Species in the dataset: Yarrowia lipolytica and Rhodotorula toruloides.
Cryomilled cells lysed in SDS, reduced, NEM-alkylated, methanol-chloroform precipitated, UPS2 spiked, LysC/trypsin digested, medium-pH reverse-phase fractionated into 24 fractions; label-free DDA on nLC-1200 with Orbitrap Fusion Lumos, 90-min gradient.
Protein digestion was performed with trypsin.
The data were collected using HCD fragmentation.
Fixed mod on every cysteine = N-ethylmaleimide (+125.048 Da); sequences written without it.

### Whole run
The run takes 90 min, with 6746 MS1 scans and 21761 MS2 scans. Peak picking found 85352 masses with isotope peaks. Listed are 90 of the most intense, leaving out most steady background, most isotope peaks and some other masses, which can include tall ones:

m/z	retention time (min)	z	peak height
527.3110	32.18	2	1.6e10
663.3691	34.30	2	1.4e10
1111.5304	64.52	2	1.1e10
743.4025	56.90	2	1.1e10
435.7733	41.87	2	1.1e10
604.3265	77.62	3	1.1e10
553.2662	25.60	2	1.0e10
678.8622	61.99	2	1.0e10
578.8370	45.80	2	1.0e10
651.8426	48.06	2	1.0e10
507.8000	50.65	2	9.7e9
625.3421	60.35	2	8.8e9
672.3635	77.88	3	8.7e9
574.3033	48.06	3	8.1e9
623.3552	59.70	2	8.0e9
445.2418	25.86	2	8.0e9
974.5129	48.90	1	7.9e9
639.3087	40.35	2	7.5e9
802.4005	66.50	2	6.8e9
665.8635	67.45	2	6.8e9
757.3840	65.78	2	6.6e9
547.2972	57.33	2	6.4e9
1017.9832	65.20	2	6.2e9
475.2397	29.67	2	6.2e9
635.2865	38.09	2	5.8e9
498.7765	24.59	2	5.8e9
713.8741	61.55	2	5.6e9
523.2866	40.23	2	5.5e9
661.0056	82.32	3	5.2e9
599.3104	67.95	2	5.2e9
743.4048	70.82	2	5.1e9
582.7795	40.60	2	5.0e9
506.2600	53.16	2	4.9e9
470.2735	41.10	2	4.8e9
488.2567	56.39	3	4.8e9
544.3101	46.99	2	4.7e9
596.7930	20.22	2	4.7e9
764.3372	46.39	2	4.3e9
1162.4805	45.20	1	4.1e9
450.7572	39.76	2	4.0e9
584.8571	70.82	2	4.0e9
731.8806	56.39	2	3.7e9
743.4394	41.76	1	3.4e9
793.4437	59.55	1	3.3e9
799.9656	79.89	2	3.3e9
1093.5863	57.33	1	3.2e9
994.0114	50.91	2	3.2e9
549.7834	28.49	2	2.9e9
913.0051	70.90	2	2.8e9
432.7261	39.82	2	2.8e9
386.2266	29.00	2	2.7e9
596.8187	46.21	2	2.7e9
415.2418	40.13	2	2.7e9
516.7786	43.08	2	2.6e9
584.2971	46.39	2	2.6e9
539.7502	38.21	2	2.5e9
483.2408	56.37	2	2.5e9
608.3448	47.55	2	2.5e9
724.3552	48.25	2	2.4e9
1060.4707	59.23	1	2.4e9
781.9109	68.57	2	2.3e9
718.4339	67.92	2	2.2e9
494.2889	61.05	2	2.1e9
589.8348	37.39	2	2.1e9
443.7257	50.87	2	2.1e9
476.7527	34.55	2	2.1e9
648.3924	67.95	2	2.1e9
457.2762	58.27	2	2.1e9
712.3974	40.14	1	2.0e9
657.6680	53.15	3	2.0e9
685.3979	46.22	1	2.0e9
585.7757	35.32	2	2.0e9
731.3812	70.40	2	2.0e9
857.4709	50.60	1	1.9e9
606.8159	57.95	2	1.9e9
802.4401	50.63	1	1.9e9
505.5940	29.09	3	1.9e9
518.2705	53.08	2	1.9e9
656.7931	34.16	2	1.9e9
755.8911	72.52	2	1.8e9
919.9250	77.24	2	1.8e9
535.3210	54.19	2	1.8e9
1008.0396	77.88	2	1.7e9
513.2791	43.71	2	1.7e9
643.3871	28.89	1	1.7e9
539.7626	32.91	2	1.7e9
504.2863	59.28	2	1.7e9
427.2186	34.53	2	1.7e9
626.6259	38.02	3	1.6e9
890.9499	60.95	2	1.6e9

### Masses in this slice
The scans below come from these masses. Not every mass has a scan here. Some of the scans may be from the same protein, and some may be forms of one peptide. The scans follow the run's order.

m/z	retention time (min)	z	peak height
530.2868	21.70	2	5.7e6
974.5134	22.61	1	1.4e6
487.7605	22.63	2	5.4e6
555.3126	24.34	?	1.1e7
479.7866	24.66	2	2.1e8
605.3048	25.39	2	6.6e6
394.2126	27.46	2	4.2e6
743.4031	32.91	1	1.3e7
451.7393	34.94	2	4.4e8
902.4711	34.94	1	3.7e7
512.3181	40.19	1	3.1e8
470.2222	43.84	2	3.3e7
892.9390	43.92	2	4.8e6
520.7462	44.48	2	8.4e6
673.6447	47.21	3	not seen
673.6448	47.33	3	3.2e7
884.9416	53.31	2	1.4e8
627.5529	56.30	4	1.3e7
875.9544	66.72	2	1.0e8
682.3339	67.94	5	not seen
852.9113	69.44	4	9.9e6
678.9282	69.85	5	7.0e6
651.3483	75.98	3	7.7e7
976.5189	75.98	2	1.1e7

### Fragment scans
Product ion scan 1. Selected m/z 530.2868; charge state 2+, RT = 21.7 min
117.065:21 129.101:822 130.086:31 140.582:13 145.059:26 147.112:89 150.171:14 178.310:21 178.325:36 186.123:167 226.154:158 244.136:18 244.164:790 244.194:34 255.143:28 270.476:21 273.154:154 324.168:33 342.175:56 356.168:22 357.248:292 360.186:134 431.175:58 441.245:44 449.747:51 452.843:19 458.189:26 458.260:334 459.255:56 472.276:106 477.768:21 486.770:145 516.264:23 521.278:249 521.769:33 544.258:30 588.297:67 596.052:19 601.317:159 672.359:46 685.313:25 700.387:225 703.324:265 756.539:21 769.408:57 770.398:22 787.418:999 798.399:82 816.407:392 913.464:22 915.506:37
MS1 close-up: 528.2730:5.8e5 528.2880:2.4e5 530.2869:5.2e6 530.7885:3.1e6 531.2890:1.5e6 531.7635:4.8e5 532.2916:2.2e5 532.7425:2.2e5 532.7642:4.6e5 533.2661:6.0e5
What it could be:
- SGKSVEDLPK (prob. 0.99)
Source protein: Elongation factor 1-alpha (AAT19DRAFT_12693, A0A2T0AH02)
Marked peaks: 117.065 [a2]; 129.101 [y1-H2O]; 130.086 [y1-NH3]; 145.059 [b2]; 147.112 [y1]; 186.123 [int GK]; 226.154 [y2-H2O]; 244.164 [y2]; 255.143 [b3-H2O]; 273.154 [b3]; 342.175 [b4-H2O]; 357.248 [y3]; 360.186 [b4]; 431.175 [int SVED]; 441.245 [b5-H2O]; 449.747 [y8-NH3++]; 458.260 [y8++]; 459.255 [b5]; 472.276 [y4]; 477.768 [y9-H2O++]; 486.770 [y9++]; 521.278 [prec-H2O++]; 521.769 [prec-NH3++]; 588.297 [b6]; 601.317 [y5]; 685.313 [b7-H2O]; 700.387 [y6]; 703.324 [b7]; 769.408 [y7-H2O]; 770.398 [y7-NH3]; 787.418 [y7]; 798.399 [b8-H2O]; 816.407 [b8]; 913.464 [b9]; 915.506 [y8]

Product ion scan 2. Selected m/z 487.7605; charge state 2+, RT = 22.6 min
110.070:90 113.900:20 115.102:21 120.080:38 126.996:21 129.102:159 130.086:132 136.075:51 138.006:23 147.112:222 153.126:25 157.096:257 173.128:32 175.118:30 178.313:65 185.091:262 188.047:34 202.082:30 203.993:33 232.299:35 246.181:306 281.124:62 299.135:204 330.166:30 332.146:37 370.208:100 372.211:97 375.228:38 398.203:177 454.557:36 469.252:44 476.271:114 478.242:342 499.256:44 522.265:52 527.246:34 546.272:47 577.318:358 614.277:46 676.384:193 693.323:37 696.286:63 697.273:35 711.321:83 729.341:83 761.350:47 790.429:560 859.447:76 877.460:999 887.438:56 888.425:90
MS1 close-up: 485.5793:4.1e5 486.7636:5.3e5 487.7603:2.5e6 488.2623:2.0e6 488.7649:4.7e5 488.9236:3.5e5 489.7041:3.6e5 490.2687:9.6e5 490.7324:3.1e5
What it could be:
- PSNVTTEVK (prob. 0.99)
Source protein: Elongation factor 1-alpha (AAT19DRAFT_12693, A0A2T0AH02)
Marked peaks: 129.102 [y1-H2O]; 130.086 [y1-NH3]; 147.112 [y1]; 157.096 [a2]; 185.091 [b2]; 202.082 [int SN]; 246.181 [y2]; 281.124 [b3-H2O]; 299.135 [b3]; 330.166 [int TEV]; 332.146 [int TTE]; 370.208 [a4]; 398.203 [b4]; 476.271 [y4]; 499.256 [b5]; 577.318 [y5]; 676.384 [y6]; 729.341 [b7]; 790.429 [y7]; 859.447 [y8-H2O]; 877.460 [y8]

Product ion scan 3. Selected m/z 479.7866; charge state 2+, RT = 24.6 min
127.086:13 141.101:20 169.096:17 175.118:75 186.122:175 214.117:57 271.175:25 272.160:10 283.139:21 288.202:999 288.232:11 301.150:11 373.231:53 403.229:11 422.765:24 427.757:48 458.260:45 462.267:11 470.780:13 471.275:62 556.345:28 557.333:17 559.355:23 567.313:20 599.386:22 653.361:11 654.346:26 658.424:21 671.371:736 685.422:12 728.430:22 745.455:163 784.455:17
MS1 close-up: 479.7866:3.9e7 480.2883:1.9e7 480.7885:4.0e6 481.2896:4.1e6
What it could be:
- NVSVK[Dimethyl]DIR (prob. 0.90)
Source protein: Elongation factor 1-alpha (AAT19DRAFT_12693, A0A2T0AH02)
Marked peaks: 175.118 [y1]; 186.122 [a2]; 214.117 [b2]; 271.175 [y2-NH3]; 272.160 [int K[Dimethyl]D]; 283.139 [b3-H2O]; 288.202 [y2]; 301.150 [b3]; 373.231 [y6++]; 403.229 [y3]; 422.765 [y7++]; 458.260 [int SVK[Dimethyl]D]; 470.780 [prec-H2O++]; 471.275 [prec-NH3++]; 556.345 [b5]; 559.355 [y4]; 653.361 [b6-H2O]; 654.346 [b6-NH3]; 658.424 [y5]; 671.371 [b6]; 728.430 [y6-NH3]; 745.455 [y6]; 784.455 [b7]

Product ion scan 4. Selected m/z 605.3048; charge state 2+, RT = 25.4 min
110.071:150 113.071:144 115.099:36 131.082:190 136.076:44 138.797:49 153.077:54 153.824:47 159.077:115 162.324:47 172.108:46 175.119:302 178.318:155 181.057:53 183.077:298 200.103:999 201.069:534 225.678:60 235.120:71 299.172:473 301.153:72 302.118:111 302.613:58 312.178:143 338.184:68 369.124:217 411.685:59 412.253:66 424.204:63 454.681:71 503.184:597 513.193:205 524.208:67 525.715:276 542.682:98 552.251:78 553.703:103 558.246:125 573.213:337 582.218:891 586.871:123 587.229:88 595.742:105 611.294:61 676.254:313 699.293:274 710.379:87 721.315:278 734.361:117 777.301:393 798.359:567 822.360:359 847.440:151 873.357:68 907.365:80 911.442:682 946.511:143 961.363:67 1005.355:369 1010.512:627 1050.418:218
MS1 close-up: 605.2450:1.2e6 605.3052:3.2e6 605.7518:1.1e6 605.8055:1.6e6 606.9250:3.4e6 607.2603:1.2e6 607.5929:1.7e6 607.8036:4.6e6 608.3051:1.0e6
What it could be:
- AQVIVM[Oxidation]NHPGQ (prob. 0.98)
Source protein: Elongation factor 1-alpha (AAT19DRAFT_12693, A0A2T0AH02)
Marked peaks: 110.071 [imm H]; 172.108 [a2]; 183.077 [b2-NH3]; 200.103 [b2]; 299.172 [b3]; 301.153 [y3]; 412.253 [b4]; 552.251 [y5]; 699.293 [y6]; 734.361 [y7-CH4SO]; 798.359 [y7]; 847.440 [y8-CH4SO]; 911.442 [y8]; 946.511 [y9-CH4SO]; 1010.512 [y9]

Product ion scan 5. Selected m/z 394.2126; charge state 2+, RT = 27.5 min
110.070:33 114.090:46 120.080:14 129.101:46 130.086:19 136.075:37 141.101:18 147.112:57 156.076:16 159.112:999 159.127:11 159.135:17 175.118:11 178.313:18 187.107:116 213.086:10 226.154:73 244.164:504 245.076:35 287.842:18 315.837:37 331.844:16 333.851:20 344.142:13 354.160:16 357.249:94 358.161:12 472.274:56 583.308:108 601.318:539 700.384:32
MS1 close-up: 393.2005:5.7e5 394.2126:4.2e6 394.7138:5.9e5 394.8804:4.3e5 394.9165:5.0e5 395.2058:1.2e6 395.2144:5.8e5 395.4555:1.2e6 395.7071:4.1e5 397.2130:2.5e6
Relative to scan 1, this peptide measures about 272.15 Da lighter. The peaks in common include that scan's y1, y2, y3, y4, y5 and y6. Shifted by that mass: scan 1's b5 to 187.107 (b2 here).
What it could be:
- SVEDLPK (prob. 0.99)
Source protein: Elongation factor 1-alpha (AAT19DRAFT_12693, A0A2T0AH02)
Marked peaks: 129.101 [y1-H2O]; 130.086 [y1-NH3]; 147.112 [y1]; 159.112 [a2]; 187.107 [b2]; 226.154 [y2-H2O]; 244.164 [y2]; 245.076 [int ED]; 344.142 [int VED]; 357.249 [y3]; 358.161 [int EDL]; 472.274 [y4]; 583.308 [y5-H2O]; 601.318 [y5]; 700.384 [y6]

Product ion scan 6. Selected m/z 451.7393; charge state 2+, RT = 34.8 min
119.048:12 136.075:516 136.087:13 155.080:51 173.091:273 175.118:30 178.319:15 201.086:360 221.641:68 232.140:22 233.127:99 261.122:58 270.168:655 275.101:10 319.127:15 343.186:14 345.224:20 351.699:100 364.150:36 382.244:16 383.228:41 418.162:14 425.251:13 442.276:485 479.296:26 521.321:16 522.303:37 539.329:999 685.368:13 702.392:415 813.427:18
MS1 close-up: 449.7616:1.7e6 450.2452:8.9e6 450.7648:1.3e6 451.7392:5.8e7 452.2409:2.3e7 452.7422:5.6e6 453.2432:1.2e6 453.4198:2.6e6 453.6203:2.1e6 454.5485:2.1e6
What it could be:
- AEYPPLGR (prob. 0.99)
Source protein: Elongation factor 1-alpha (AAT19DRAFT_12693, A0A2T0AH02)
Marked peaks: 136.075 [imm Y]; 173.091 [a2]; 175.118 [y1]; 201.086 [b2]; 221.641 [y4++]; 232.140 [y2]; 233.127 [int YP-CO]; 261.122 [int YP]; 270.168 [y5++]; 343.186 [y6-NH3++]; 345.224 [y3]; 351.699 [y6++]; 364.150 [b3]; 425.251 [y4-NH3]; 442.276 [y4]; 522.303 [y5-NH3]; 539.329 [y5]; 685.368 [y6-NH3]; 702.392 [y6]; 813.427 [y7-H2O]

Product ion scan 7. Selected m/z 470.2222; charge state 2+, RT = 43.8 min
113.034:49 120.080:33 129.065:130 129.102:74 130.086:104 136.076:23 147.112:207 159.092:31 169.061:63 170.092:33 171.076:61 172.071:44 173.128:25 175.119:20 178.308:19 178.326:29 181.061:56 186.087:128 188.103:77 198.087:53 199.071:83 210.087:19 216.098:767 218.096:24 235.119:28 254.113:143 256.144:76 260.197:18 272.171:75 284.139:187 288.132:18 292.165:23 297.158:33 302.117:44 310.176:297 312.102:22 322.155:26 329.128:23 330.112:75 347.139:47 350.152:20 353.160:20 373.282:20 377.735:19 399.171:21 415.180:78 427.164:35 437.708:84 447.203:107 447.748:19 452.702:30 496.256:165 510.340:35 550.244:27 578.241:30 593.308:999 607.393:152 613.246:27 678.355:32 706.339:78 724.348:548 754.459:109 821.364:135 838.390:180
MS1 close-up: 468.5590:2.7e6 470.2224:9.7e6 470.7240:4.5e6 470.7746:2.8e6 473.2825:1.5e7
What it could be:
- TNMPWYK (prob. 0.99)
Source protein: Elongation factor 1-alpha (AAT19DRAFT_12693, A0A2T0AH02)
Marked peaks: 129.102 [y1-H2O]; 130.086 [y1-NH3]; 136.076 [imm Y]; 147.112 [y1]; 159.092 [imm W]; 188.103 [a2]; 198.087 [b2-H2O]; 199.071 [b2-NH3]; 216.098 [b2]; 256.144 [int PW-CO]; 284.139 [int PW]; 292.165 [y2-H2O]; 297.158 [y4++]; 310.176 [y2]; 322.155 [int WY-CO]; 329.128 [b3-H2O]; 330.112 [b3-NH3]; 347.139 [b3]; 350.152 [int WY]; 415.180 [int MPW]; 427.164 [b4-NH3]; 447.203 [int PWY]; 496.256 [y3]; 578.241 [int MPWY]; 593.308 [y4]; 613.246 [b5-NH3]; 724.348 [y5]; 821.364 [y6-NH3]; 838.390 [y6]

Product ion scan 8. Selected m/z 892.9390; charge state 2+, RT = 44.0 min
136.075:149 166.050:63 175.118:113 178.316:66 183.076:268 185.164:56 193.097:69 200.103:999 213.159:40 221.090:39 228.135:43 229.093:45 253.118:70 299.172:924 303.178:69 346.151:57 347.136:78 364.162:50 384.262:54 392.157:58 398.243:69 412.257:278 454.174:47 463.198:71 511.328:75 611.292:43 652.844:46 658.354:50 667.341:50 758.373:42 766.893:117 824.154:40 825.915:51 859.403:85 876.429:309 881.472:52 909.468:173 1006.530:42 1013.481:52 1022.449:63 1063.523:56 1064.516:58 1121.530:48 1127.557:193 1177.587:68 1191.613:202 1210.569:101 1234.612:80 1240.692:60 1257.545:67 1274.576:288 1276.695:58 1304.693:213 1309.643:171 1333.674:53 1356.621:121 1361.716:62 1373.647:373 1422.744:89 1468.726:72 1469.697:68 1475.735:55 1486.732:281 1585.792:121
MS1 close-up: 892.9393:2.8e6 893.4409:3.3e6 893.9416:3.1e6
Compared with scan 4, the neutral mass is about 575.27 Da heavier. Shared peaks include that scan's b2, b3 and b4. Shifted by that mass: scan 4's y3 to 876.429 (y9 here), y6 to 1274.576 (y12 here), y7 to 1373.647 (y13 here), y8 to 1486.732 (y14 here), y9 to 1585.792 (y15 here).
What it could be:
- AQVIVM[Oxidation]NHPGQIGNGYA (prob. 0.95)
Source protein: Elongation factor 1-alpha (AAT19DRAFT_12693, A0A2T0AH02)
Marked peaks: 136.075 [imm Y]; 183.076 [b2-NH3]; 200.103 [b2]; 213.159 [int VI]; 228.135 [int QV]; 229.093 [int GNG]; 253.118 [y2]; 299.172 [b3]; 384.262 [a4]; 392.157 [int GNGY]; 412.257 [b4]; 511.328 [b5]; 652.844 [b12++]; 658.354 [b6]; 758.373 [b15-NH3++]; 766.893 [b15++]; 859.403 [y9-NH3]; 876.429 [y9]; 881.472 [a8]; 909.468 [b8]; 1006.530 [b9]; 1013.481 [y10]; 1063.523 [b10]; 1191.613 [b11]; 1210.569 [y12-CH4SO]; 1240.692 [b12-CH4SO]; 1257.545 [y12-NH3]; 1274.576 [y12]; 1276.695 [a12]; 1304.693 [b12]; 1309.643 [y13-CH4SO]; 1356.621 [y13-NH3]; 1361.716 [b13]; 1373.647 [y13]; 1469.697 [y14-NH3]; 1475.735 [b14]; 1486.732 [y14]; 1585.792 [y15]

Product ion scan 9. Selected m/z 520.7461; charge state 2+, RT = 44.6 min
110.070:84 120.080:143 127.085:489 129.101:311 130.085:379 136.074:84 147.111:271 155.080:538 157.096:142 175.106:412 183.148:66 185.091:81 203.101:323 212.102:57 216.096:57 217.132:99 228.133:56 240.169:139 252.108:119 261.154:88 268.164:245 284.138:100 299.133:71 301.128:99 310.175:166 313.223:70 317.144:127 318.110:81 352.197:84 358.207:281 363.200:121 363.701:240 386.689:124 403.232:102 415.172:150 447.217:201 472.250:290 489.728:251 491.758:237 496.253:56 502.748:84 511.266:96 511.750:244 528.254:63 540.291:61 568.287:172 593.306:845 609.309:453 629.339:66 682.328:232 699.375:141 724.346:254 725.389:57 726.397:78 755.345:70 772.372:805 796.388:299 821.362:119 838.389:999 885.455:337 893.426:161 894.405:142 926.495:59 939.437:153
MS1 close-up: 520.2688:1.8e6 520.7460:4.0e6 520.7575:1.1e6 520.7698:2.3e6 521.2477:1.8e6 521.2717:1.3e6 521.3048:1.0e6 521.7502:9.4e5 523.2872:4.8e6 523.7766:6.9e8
Compared with scan 7, the neutral mass is about 101.05 Da heavier. Shared peaks include that scan's y1, y2, y3, y4, y5 and y6. Shifted by that mass: that scan's b2 to 317.144 (b3 here).
What it could be:
- TTNMPWYK (prob. 0.99)
Source protein: Elongation factor 1-alpha (AAT19DRAFT_12693, A0A2T0AH02)
Marked peaks: 129.101 [y1-H2O]; 130.085 [y1-NH3]; 136.074 [imm Y]; 147.111 [y1]; 175.106 [a2]; 185.091 [b2-H2O]; 203.101 [b2]; 299.133 [b3-H2O]; 310.175 [y2]; 317.144 [b3]; 496.253 [y3]; 593.306 [y4]; 724.346 [y5]; 821.362 [y6-NH3]; 838.389 [y6]; 939.437 [y7]

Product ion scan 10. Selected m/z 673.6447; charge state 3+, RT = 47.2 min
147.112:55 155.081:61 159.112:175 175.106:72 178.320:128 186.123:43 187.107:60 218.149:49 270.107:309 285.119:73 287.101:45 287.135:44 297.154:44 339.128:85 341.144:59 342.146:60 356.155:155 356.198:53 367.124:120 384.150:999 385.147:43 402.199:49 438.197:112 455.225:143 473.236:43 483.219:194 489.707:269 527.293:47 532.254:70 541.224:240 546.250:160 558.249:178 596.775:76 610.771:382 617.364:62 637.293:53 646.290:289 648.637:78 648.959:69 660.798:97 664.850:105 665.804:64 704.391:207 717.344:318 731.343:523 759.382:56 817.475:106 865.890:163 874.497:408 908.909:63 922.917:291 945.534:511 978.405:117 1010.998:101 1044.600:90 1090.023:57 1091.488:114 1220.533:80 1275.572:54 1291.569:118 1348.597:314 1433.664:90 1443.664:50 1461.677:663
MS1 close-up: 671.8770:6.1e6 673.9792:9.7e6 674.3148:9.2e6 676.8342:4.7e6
What it could be:
- SVEMHHEQLEAGLPGDNVG (prob. 0.99)
Source protein: Elongation factor 1-alpha (AAT19DRAFT_12693, A0A2T0AH02)
Marked peaks: 155.081 [int PG]; 159.112 [a2]; 175.106 [y2]; 187.107 [b2]; 270.107 [int PGD]; 384.150 [int PGDN]; 483.219 [int PGDNV]; 489.707 [b8++]; 541.224 [y6-NH3]; 546.250 [b9++]; 558.249 [y6]; 610.771 [b10++]; 646.290 [b11++]; 731.343 [b13++]; 865.890 [b16++]; 922.917 [b17++]; 978.405 [b8]; 1091.488 [b9]; 1220.533 [b10]; 1291.569 [b11]; 1348.597 [b12]; 1443.664 [b13-H2O]; 1461.677 [b13]

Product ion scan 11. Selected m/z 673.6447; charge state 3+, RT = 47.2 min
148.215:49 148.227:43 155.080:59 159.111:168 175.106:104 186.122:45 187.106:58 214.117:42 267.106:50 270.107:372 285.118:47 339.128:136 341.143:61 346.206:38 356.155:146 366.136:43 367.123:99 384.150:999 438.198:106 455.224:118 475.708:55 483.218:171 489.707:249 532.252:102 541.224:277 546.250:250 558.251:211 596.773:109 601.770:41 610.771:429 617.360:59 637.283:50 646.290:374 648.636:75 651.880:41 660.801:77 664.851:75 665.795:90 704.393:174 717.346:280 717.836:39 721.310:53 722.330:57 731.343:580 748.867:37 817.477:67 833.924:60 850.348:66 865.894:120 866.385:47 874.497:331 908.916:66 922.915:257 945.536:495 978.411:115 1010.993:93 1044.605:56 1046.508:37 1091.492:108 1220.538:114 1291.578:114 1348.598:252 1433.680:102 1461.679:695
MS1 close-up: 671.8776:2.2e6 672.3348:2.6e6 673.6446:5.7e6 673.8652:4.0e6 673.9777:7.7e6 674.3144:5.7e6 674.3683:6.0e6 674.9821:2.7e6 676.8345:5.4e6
The same precursor as scan 10 and at about the same time. The peaks in common include that scan's b11++, b12, b13, b13++, b16++, b17++, y2 and y6.
What it could be:
- SVEMHHEQLEAGLPGDNVG (prob. 0.99)
Source protein: Elongation factor 1-alpha (AAT19DRAFT_12693, A0A2T0AH02)
Marked peaks: 155.080 [int PG]; 159.111 [a2]; 175.106 [y2]; 186.122 [int NV-CO]; 187.106 [b2]; 214.117 [int NV]; 270.107 [int PGD]; 384.150 [int PGDN]; 483.218 [int PGDNV]; 489.707 [b8++]; 541.224 [y6-NH3]; 546.250 [b9++]; 558.251 [y6]; 601.770 [b10-H2O++]; 610.771 [b10++]; 637.283 [b11-H2O++]; 646.290 [b11++]; 665.795 [b12-H2O++]; 721.310 [b6]; 722.330 [b13-H2O++]; 731.343 [b13++]; 850.348 [b7]; 865.894 [b16++]; 922.915 [b17++]; 978.411 [b8]; 1091.492 [b9]; 1220.538 [b10]; 1291.578 [b11]; 1348.598 [b12]; 1433.680 [a13]; 1461.679 [b13]

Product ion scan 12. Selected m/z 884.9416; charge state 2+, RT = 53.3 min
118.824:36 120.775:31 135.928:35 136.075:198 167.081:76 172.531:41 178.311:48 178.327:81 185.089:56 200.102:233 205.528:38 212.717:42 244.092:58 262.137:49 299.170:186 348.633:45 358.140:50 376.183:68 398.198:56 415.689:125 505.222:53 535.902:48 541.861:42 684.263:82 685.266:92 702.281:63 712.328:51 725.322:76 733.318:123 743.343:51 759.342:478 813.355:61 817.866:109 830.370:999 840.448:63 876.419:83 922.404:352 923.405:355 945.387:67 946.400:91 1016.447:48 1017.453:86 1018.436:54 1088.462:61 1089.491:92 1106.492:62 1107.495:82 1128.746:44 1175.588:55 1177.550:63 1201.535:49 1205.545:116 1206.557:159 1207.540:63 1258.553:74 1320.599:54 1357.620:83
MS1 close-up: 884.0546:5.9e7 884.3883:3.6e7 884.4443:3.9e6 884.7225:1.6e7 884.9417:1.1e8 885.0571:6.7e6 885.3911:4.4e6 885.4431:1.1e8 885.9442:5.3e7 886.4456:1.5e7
Relative to scan 8, this peptide measures about 15.99 Da lighter. The peaks in common include that scan's b2, b3 and y9.
What it could be:
- AQVIVMNHPGQIGNGYA (prob. 0.80)
Source protein: Elongation factor 1-alpha (AAT19DRAFT_12693, A0A2T0AH02), if the peptide is right
Marked peaks: 136.075 [imm Y]; 200.102 [b2]; 299.170 [b3]; 876.419 [y9]; 1175.588 [b11]; 1258.553 [y12]; 1357.620 [y13]

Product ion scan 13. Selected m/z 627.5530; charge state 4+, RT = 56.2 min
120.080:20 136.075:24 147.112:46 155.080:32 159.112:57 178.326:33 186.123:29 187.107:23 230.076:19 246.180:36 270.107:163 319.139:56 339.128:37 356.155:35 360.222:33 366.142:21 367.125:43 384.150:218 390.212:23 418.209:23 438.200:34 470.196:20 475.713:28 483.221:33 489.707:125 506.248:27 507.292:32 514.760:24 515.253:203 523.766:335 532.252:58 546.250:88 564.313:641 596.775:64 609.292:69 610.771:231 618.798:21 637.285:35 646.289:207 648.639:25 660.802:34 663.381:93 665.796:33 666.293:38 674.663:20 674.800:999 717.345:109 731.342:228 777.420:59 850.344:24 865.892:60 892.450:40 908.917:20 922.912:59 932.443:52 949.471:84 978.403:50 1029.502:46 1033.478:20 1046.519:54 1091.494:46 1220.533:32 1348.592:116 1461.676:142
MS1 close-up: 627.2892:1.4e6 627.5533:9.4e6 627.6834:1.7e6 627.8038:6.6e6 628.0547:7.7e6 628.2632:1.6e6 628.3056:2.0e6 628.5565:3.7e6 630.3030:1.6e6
Compared with scan 10, the neutral mass is about 488.27 Da heavier. The peaks in common include scan 10's b10, b10++, b11++, b12, b13, b13++, b16++ and b17++. Shifted by that mass: that scan's y2 to 663.381 (y6 here), y6 to 1046.519 (y10 here).
What it could be:
- SVEMHHEQLEAGLPGDNVGFNVK (prob. 0.99)
Source protein: Elongation factor 1-alpha (AAT19DRAFT_12693, A0A2T0AH02)
Marked peaks: 120.080 [imm F]; 147.112 [y1]; 155.080 [int PG]; 159.112 [a2]; 187.107 [b2]; 230.076 [int DN]; 246.180 [y2]; 270.107 [int PGD]; 319.139 [int GFN]; 360.222 [y3]; 384.150 [int PGDN]; 418.209 [int NVGF]; 483.221 [int PGDNV]; 489.707 [b8++]; 507.292 [y4]; 514.760 [y10-H2O++]; 515.253 [y10-NH3++]; 523.766 [y10++]; 546.250 [b9++]; 564.313 [y5]; 610.771 [b10++]; 637.285 [b11-H2O++]; 646.289 [b11++]; 648.639 [b18+++]; 663.381 [y6]; 665.796 [b12-H2O++]; 666.293 [b12-NH3++]; 674.800 [b12++]; 731.342 [b13++]; 777.420 [y7]; 850.344 [b7]; 865.892 [b16++]; 892.450 [y8]; 922.912 [b17++]; 932.443 [y9-NH3]; 949.471 [y9]; 978.403 [b8]; 1029.502 [y10-NH3]; 1046.519 [y10]; 1091.494 [b9]; 1220.533 [b10]; 1348.592 [b12]; 1461.676 [b13]

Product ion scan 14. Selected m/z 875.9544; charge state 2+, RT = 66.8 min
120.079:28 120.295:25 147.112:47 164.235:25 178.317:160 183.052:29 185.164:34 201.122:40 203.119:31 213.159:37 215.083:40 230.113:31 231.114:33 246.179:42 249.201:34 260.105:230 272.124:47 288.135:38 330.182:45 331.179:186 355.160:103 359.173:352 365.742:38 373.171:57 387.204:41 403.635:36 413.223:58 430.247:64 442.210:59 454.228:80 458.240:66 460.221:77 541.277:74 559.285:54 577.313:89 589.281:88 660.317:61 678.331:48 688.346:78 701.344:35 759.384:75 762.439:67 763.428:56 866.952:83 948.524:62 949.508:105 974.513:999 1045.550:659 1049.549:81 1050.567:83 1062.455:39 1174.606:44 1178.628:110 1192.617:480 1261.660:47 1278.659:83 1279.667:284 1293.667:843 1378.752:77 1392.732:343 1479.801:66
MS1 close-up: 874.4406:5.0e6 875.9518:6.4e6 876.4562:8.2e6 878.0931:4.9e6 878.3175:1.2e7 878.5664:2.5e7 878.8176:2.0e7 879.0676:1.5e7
Against scan 2, this peptide measures about 776.39 Da heavier. Shared peaks include that scan's y1, y2 and y5.
What it could be:
- AGMVVTFAPSNVTTEVK (prob. 0.99)
Source protein: Elongation factor 1-alpha (AAT19DRAFT_12693, A0A2T0AH02)
Marked peaks: 120.079 [imm F]; 147.112 [y1]; 201.122 [int VT]; 203.119 [int MV-CO]; 231.114 [int MV]; 246.179 [y2]; 260.105 [b3]; 288.135 [int GMV]; 330.182 [int MVV]; 331.179 [a4]; 359.173 [b4]; 387.204 [int GMVV]; 430.247 [a5]; 458.240 [b5]; 541.277 [b6-H2O]; 559.285 [b6]; 577.313 [y5]; 688.346 [b7-H2O]; 759.384 [b8-H2O]; 866.952 [prec-H2O++]; 974.513 [y9]; 1045.550 [y10]; 1192.617 [y11]; 1293.667 [y12]; 1392.732 [y13]

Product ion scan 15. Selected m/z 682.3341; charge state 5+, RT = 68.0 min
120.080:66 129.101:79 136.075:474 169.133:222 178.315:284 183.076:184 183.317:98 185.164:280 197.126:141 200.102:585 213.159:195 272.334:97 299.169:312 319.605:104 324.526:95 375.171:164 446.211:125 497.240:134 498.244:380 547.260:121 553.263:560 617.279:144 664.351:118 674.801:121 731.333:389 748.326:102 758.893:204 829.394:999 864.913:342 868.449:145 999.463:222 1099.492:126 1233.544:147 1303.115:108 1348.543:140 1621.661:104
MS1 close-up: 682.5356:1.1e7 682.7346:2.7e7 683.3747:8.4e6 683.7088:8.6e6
What it could be:
- AQVIVMNHPGQIGNGYAPVLDCHTAHIACK (prob. 0.90)
Source protein: Elongation factor 1-alpha (AAT19DRAFT_12693, A0A2T0AH02)
Marked peaks: 129.101 [y1-H2O]; 136.075 [imm Y]; 169.133 [int PV-CO]; 183.076 [b2-NH3]; 185.164 [int VI-CO]; 197.126 [int PV]; 200.102 [b2]; 213.159 [int VI]; 299.169 [b3]; 375.171 [y2]; 446.211 [y3]; 553.263 [y13+++]; 617.279 [y9++]; 664.351 [b13-H2O++]; 674.801 [y10++]; 731.333 [y11++]; 758.893 [b15++]; 829.394 [y13++]; 864.913 [y14++]; 868.449 [y7]; 999.463 [y26+++]; 1233.544 [y9]

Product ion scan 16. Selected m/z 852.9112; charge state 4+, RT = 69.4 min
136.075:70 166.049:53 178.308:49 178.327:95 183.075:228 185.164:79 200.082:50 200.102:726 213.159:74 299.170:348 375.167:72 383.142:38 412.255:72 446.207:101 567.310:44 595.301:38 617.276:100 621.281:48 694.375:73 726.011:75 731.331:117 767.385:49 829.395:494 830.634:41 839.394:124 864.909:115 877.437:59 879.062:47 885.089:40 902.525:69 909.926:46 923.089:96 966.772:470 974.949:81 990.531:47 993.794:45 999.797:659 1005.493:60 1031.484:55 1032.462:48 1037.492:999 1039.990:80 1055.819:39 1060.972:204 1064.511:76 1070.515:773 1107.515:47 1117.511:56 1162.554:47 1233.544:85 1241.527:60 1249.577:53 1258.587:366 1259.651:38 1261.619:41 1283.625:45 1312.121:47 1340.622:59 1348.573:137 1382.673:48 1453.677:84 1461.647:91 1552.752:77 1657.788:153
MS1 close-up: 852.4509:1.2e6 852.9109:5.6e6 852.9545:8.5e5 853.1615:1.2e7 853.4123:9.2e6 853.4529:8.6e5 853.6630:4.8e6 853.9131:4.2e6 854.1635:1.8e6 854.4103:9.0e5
Compared with scan 15, the neutral mass is about 0.98 Da heavier. The peaks in common include that scan's b3, y2, y3, y9, y9++, y11++, y13++ and y14++. Moved by the same mass, divided by the ion's charge: that scan's y26+++ to 999.797.
What it could be:
- AQVIVMNHPGQIGN[Deamidated]GYAPVLDCHTAHIACK (prob. 0.98)
Source protein: Elongation factor 1-alpha (AAT19DRAFT_12693, A0A2T0AH02)
Marked peaks: 136.075 [imm Y]; 183.075 [b2-NH3]; 185.164 [int VI-CO]; 200.102 [b2]; 213.159 [int VI]; 299.170 [b3]; 375.167 [y2]; 412.255 [b4]; 446.207 [y3]; 617.276 [y9++]; 731.331 [y11++]; 767.385 [y6]; 829.395 [y13++]; 839.394 [y22+++]; 864.909 [y14++]; 885.089 [y23+++]; 923.089 [y24+++]; 966.772 [y25+++]; 974.949 [y16++]; 990.531 [b9]; 999.797 [y26+++]; 1005.493 [y8]; 1032.462 [y17++]; 1037.492 [y27+++]; 1060.972 [y18++]; 1070.515 [y28+++]; 1117.511 [y19++]; 1233.544 [y9]; 1249.577 [y22-H2O++]; 1258.587 [y22++]; 1348.573 [y10]; 1461.647 [y11]; 1657.788 [y13]

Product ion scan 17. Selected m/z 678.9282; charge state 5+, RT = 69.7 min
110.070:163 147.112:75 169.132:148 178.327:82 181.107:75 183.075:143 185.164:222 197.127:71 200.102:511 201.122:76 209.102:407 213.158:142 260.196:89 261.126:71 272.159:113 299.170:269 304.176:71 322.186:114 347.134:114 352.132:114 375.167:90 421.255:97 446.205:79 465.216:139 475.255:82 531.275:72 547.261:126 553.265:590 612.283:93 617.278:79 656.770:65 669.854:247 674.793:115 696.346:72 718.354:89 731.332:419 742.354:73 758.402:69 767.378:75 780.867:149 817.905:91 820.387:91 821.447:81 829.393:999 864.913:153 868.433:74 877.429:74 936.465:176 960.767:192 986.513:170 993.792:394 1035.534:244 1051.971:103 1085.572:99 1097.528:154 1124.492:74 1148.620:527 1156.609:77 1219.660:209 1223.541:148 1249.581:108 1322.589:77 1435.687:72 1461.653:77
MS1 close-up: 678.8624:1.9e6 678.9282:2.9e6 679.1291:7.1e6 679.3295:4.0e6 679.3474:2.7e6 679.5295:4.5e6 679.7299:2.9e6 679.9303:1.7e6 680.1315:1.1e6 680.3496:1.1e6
Against scan 15, the neutral mass is about 17.03 Da lighter. Shared peaks include scan 15's y3, y7, y9++, y10++, y11++, y13++, y13+++ and y14++. Moved by the same mass, divided by the ion's charge: scan 15's y26+++ to 993.792.
What it could be:
- AQVIVMNHPGQIGN[Ammonia-loss]GYAPVLDCHTAHIACK (prob. 0.65)
Source protein: Elongation factor 1-alpha (AAT19DRAFT_12693, A0A2T0AH02), if the peptide is right
Marked peaks: 110.070 [imm H]; 147.112 [y1]; 169.132 [int PV-CO]; 181.107 [int AH-CO]; 183.075 [b2-NH3]; 185.164 [int VI-CO]; 197.127 [int PV]; 200.102 [b2]; 209.102 [int AH]; 213.158 [int VI]; 299.170 [b3]; 322.186 [int AHI]; 375.167 [y2]; 446.205 [y3]; 553.265 [y13+++]; 617.278 [y9++]; 674.793 [y10++]; 696.346 [y5]; 731.332 [y11++]; 767.378 [y6]; 780.867 [y12++]; 820.387 [y13-H2O++]; 829.393 [y13++]; 864.913 [y14++]; 868.433 [y7]; 960.767 [y25+++]; 993.792 [y26+++]; 1051.971 [y18++]; 1249.581 [y22++]; 1461.653 [y11]

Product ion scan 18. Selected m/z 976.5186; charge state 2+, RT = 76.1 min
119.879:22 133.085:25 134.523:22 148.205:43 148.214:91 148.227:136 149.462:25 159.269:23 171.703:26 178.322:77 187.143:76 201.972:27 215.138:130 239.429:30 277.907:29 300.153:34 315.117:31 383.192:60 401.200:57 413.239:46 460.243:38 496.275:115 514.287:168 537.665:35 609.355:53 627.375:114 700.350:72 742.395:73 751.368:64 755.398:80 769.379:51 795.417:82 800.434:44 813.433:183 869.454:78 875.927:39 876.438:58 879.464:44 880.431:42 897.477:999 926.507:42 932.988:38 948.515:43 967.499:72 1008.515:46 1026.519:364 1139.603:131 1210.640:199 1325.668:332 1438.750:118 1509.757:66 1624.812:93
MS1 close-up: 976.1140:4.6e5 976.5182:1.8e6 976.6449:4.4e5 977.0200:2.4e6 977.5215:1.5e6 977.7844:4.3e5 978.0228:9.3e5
What it could be:
- TLLDAIDAIEPPSRPTDK (prob. 0.99)
Source protein: Elongation factor 1-alpha (AAT19DRAFT_12693, A0A2T0AH02)
Marked peaks: 187.143 [a2]; 215.138 [b2]; 300.153 [int LDA]; 413.239 [int LLDA]; 460.243 [y4]; 496.275 [b5-H2O]; 514.287 [b5]; 609.355 [b6-H2O]; 627.375 [b6]; 742.395 [b7]; 755.398 [y14++]; 813.433 [b8]; 869.454 [y16++]; 879.464 [y8-H2O]; 897.477 [y8]; 1008.515 [y9-H2O]; 1026.519 [y9]; 1139.603 [y10]; 1210.640 [y11]; 1325.668 [y12]; 1438.750 [y13]; 1624.812 [y15]

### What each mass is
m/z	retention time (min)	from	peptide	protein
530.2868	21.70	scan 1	SGKSVEDLPK	Elongation factor 1-alpha (A0A2T0AH02)
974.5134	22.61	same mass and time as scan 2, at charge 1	PSNVTTEVK	Elongation factor 1-alpha (A0A2T0AH02)
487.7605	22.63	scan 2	PSNVTTEVK	Elongation factor 1-alpha (A0A2T0AH02)
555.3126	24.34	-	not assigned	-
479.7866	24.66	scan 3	NVSVK[Dimethyl]DIR	Elongation factor 1-alpha (A0A2T0AH02)
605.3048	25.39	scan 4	AQVIVM[Oxidation]NHPGQ	Elongation factor 1-alpha (A0A2T0AH02)
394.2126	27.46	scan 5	SVEDLPK	Elongation factor 1-alpha (A0A2T0AH02)
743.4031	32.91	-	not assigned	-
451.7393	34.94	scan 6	AEYPPLGR	Elongation factor 1-alpha (A0A2T0AH02)
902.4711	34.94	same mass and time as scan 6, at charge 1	AEYPPLGR	Elongation factor 1-alpha (A0A2T0AH02)
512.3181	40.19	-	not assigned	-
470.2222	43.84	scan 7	TNMPWYK	Elongation factor 1-alpha (A0A2T0AH02)
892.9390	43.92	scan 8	AQVIVM[Oxidation]NHPGQIGNGYA	Elongation factor 1-alpha (A0A2T0AH02)
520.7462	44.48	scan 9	TTNMPWYK	Elongation factor 1-alpha (A0A2T0AH02)
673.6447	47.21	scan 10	SVEMHHEQLEAGLPGDNVG	Elongation factor 1-alpha (A0A2T0AH02)
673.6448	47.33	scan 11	SVEMHHEQLEAGLPGDNVG	Elongation factor 1-alpha (A0A2T0AH02)
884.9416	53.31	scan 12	AQVIVMNHPGQIGNGYA (uncertain)	Elongation factor 1-alpha (A0A2T0AH02), if the peptide is right
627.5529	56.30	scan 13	SVEMHHEQLEAGLPGDNVGFNVK	Elongation factor 1-alpha (A0A2T0AH02)
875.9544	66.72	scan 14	AGMVVTFAPSNVTTEVK	Elongation factor 1-alpha (A0A2T0AH02)
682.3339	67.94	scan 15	AQVIVMNHPGQIGNGYAPVLDCHTAHIACK	Elongation factor 1-alpha (A0A2T0AH02)
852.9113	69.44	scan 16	AQVIVMNHPGQIGN[Deamidated]GYAPVLDCHTAHIACK	Elongation factor 1-alpha (A0A2T0AH02)
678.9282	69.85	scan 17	AQVIVMNHPGQIGN[Ammonia-loss]GYAPVLDCHTAHIACK (uncertain)	Elongation factor 1-alpha (A0A2T0AH02), if the peptide is right
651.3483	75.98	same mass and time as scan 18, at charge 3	TLLDAIDAIEPPSRPTDK	Elongation factor 1-alpha (A0A2T0AH02)
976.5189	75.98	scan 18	TLLDAIDAIEPPSRPTDK	Elongation factor 1-alpha (A0A2T0AH02)

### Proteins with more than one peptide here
- Scans 1, 2, 3, 4, 5, 6, 7, 8, 9, 10, 11, 13, 14, 15, 16 and 18: 14 peptides of Elongation factor 1-alpha (AAT19DRAFT_12693, A0A2T0AH02). These scans cover residues 203-210, 225-242, 272-319, 340-369, 381-390 and 414-421 of its 461 residues. Scans 12 and 17 may belong here too.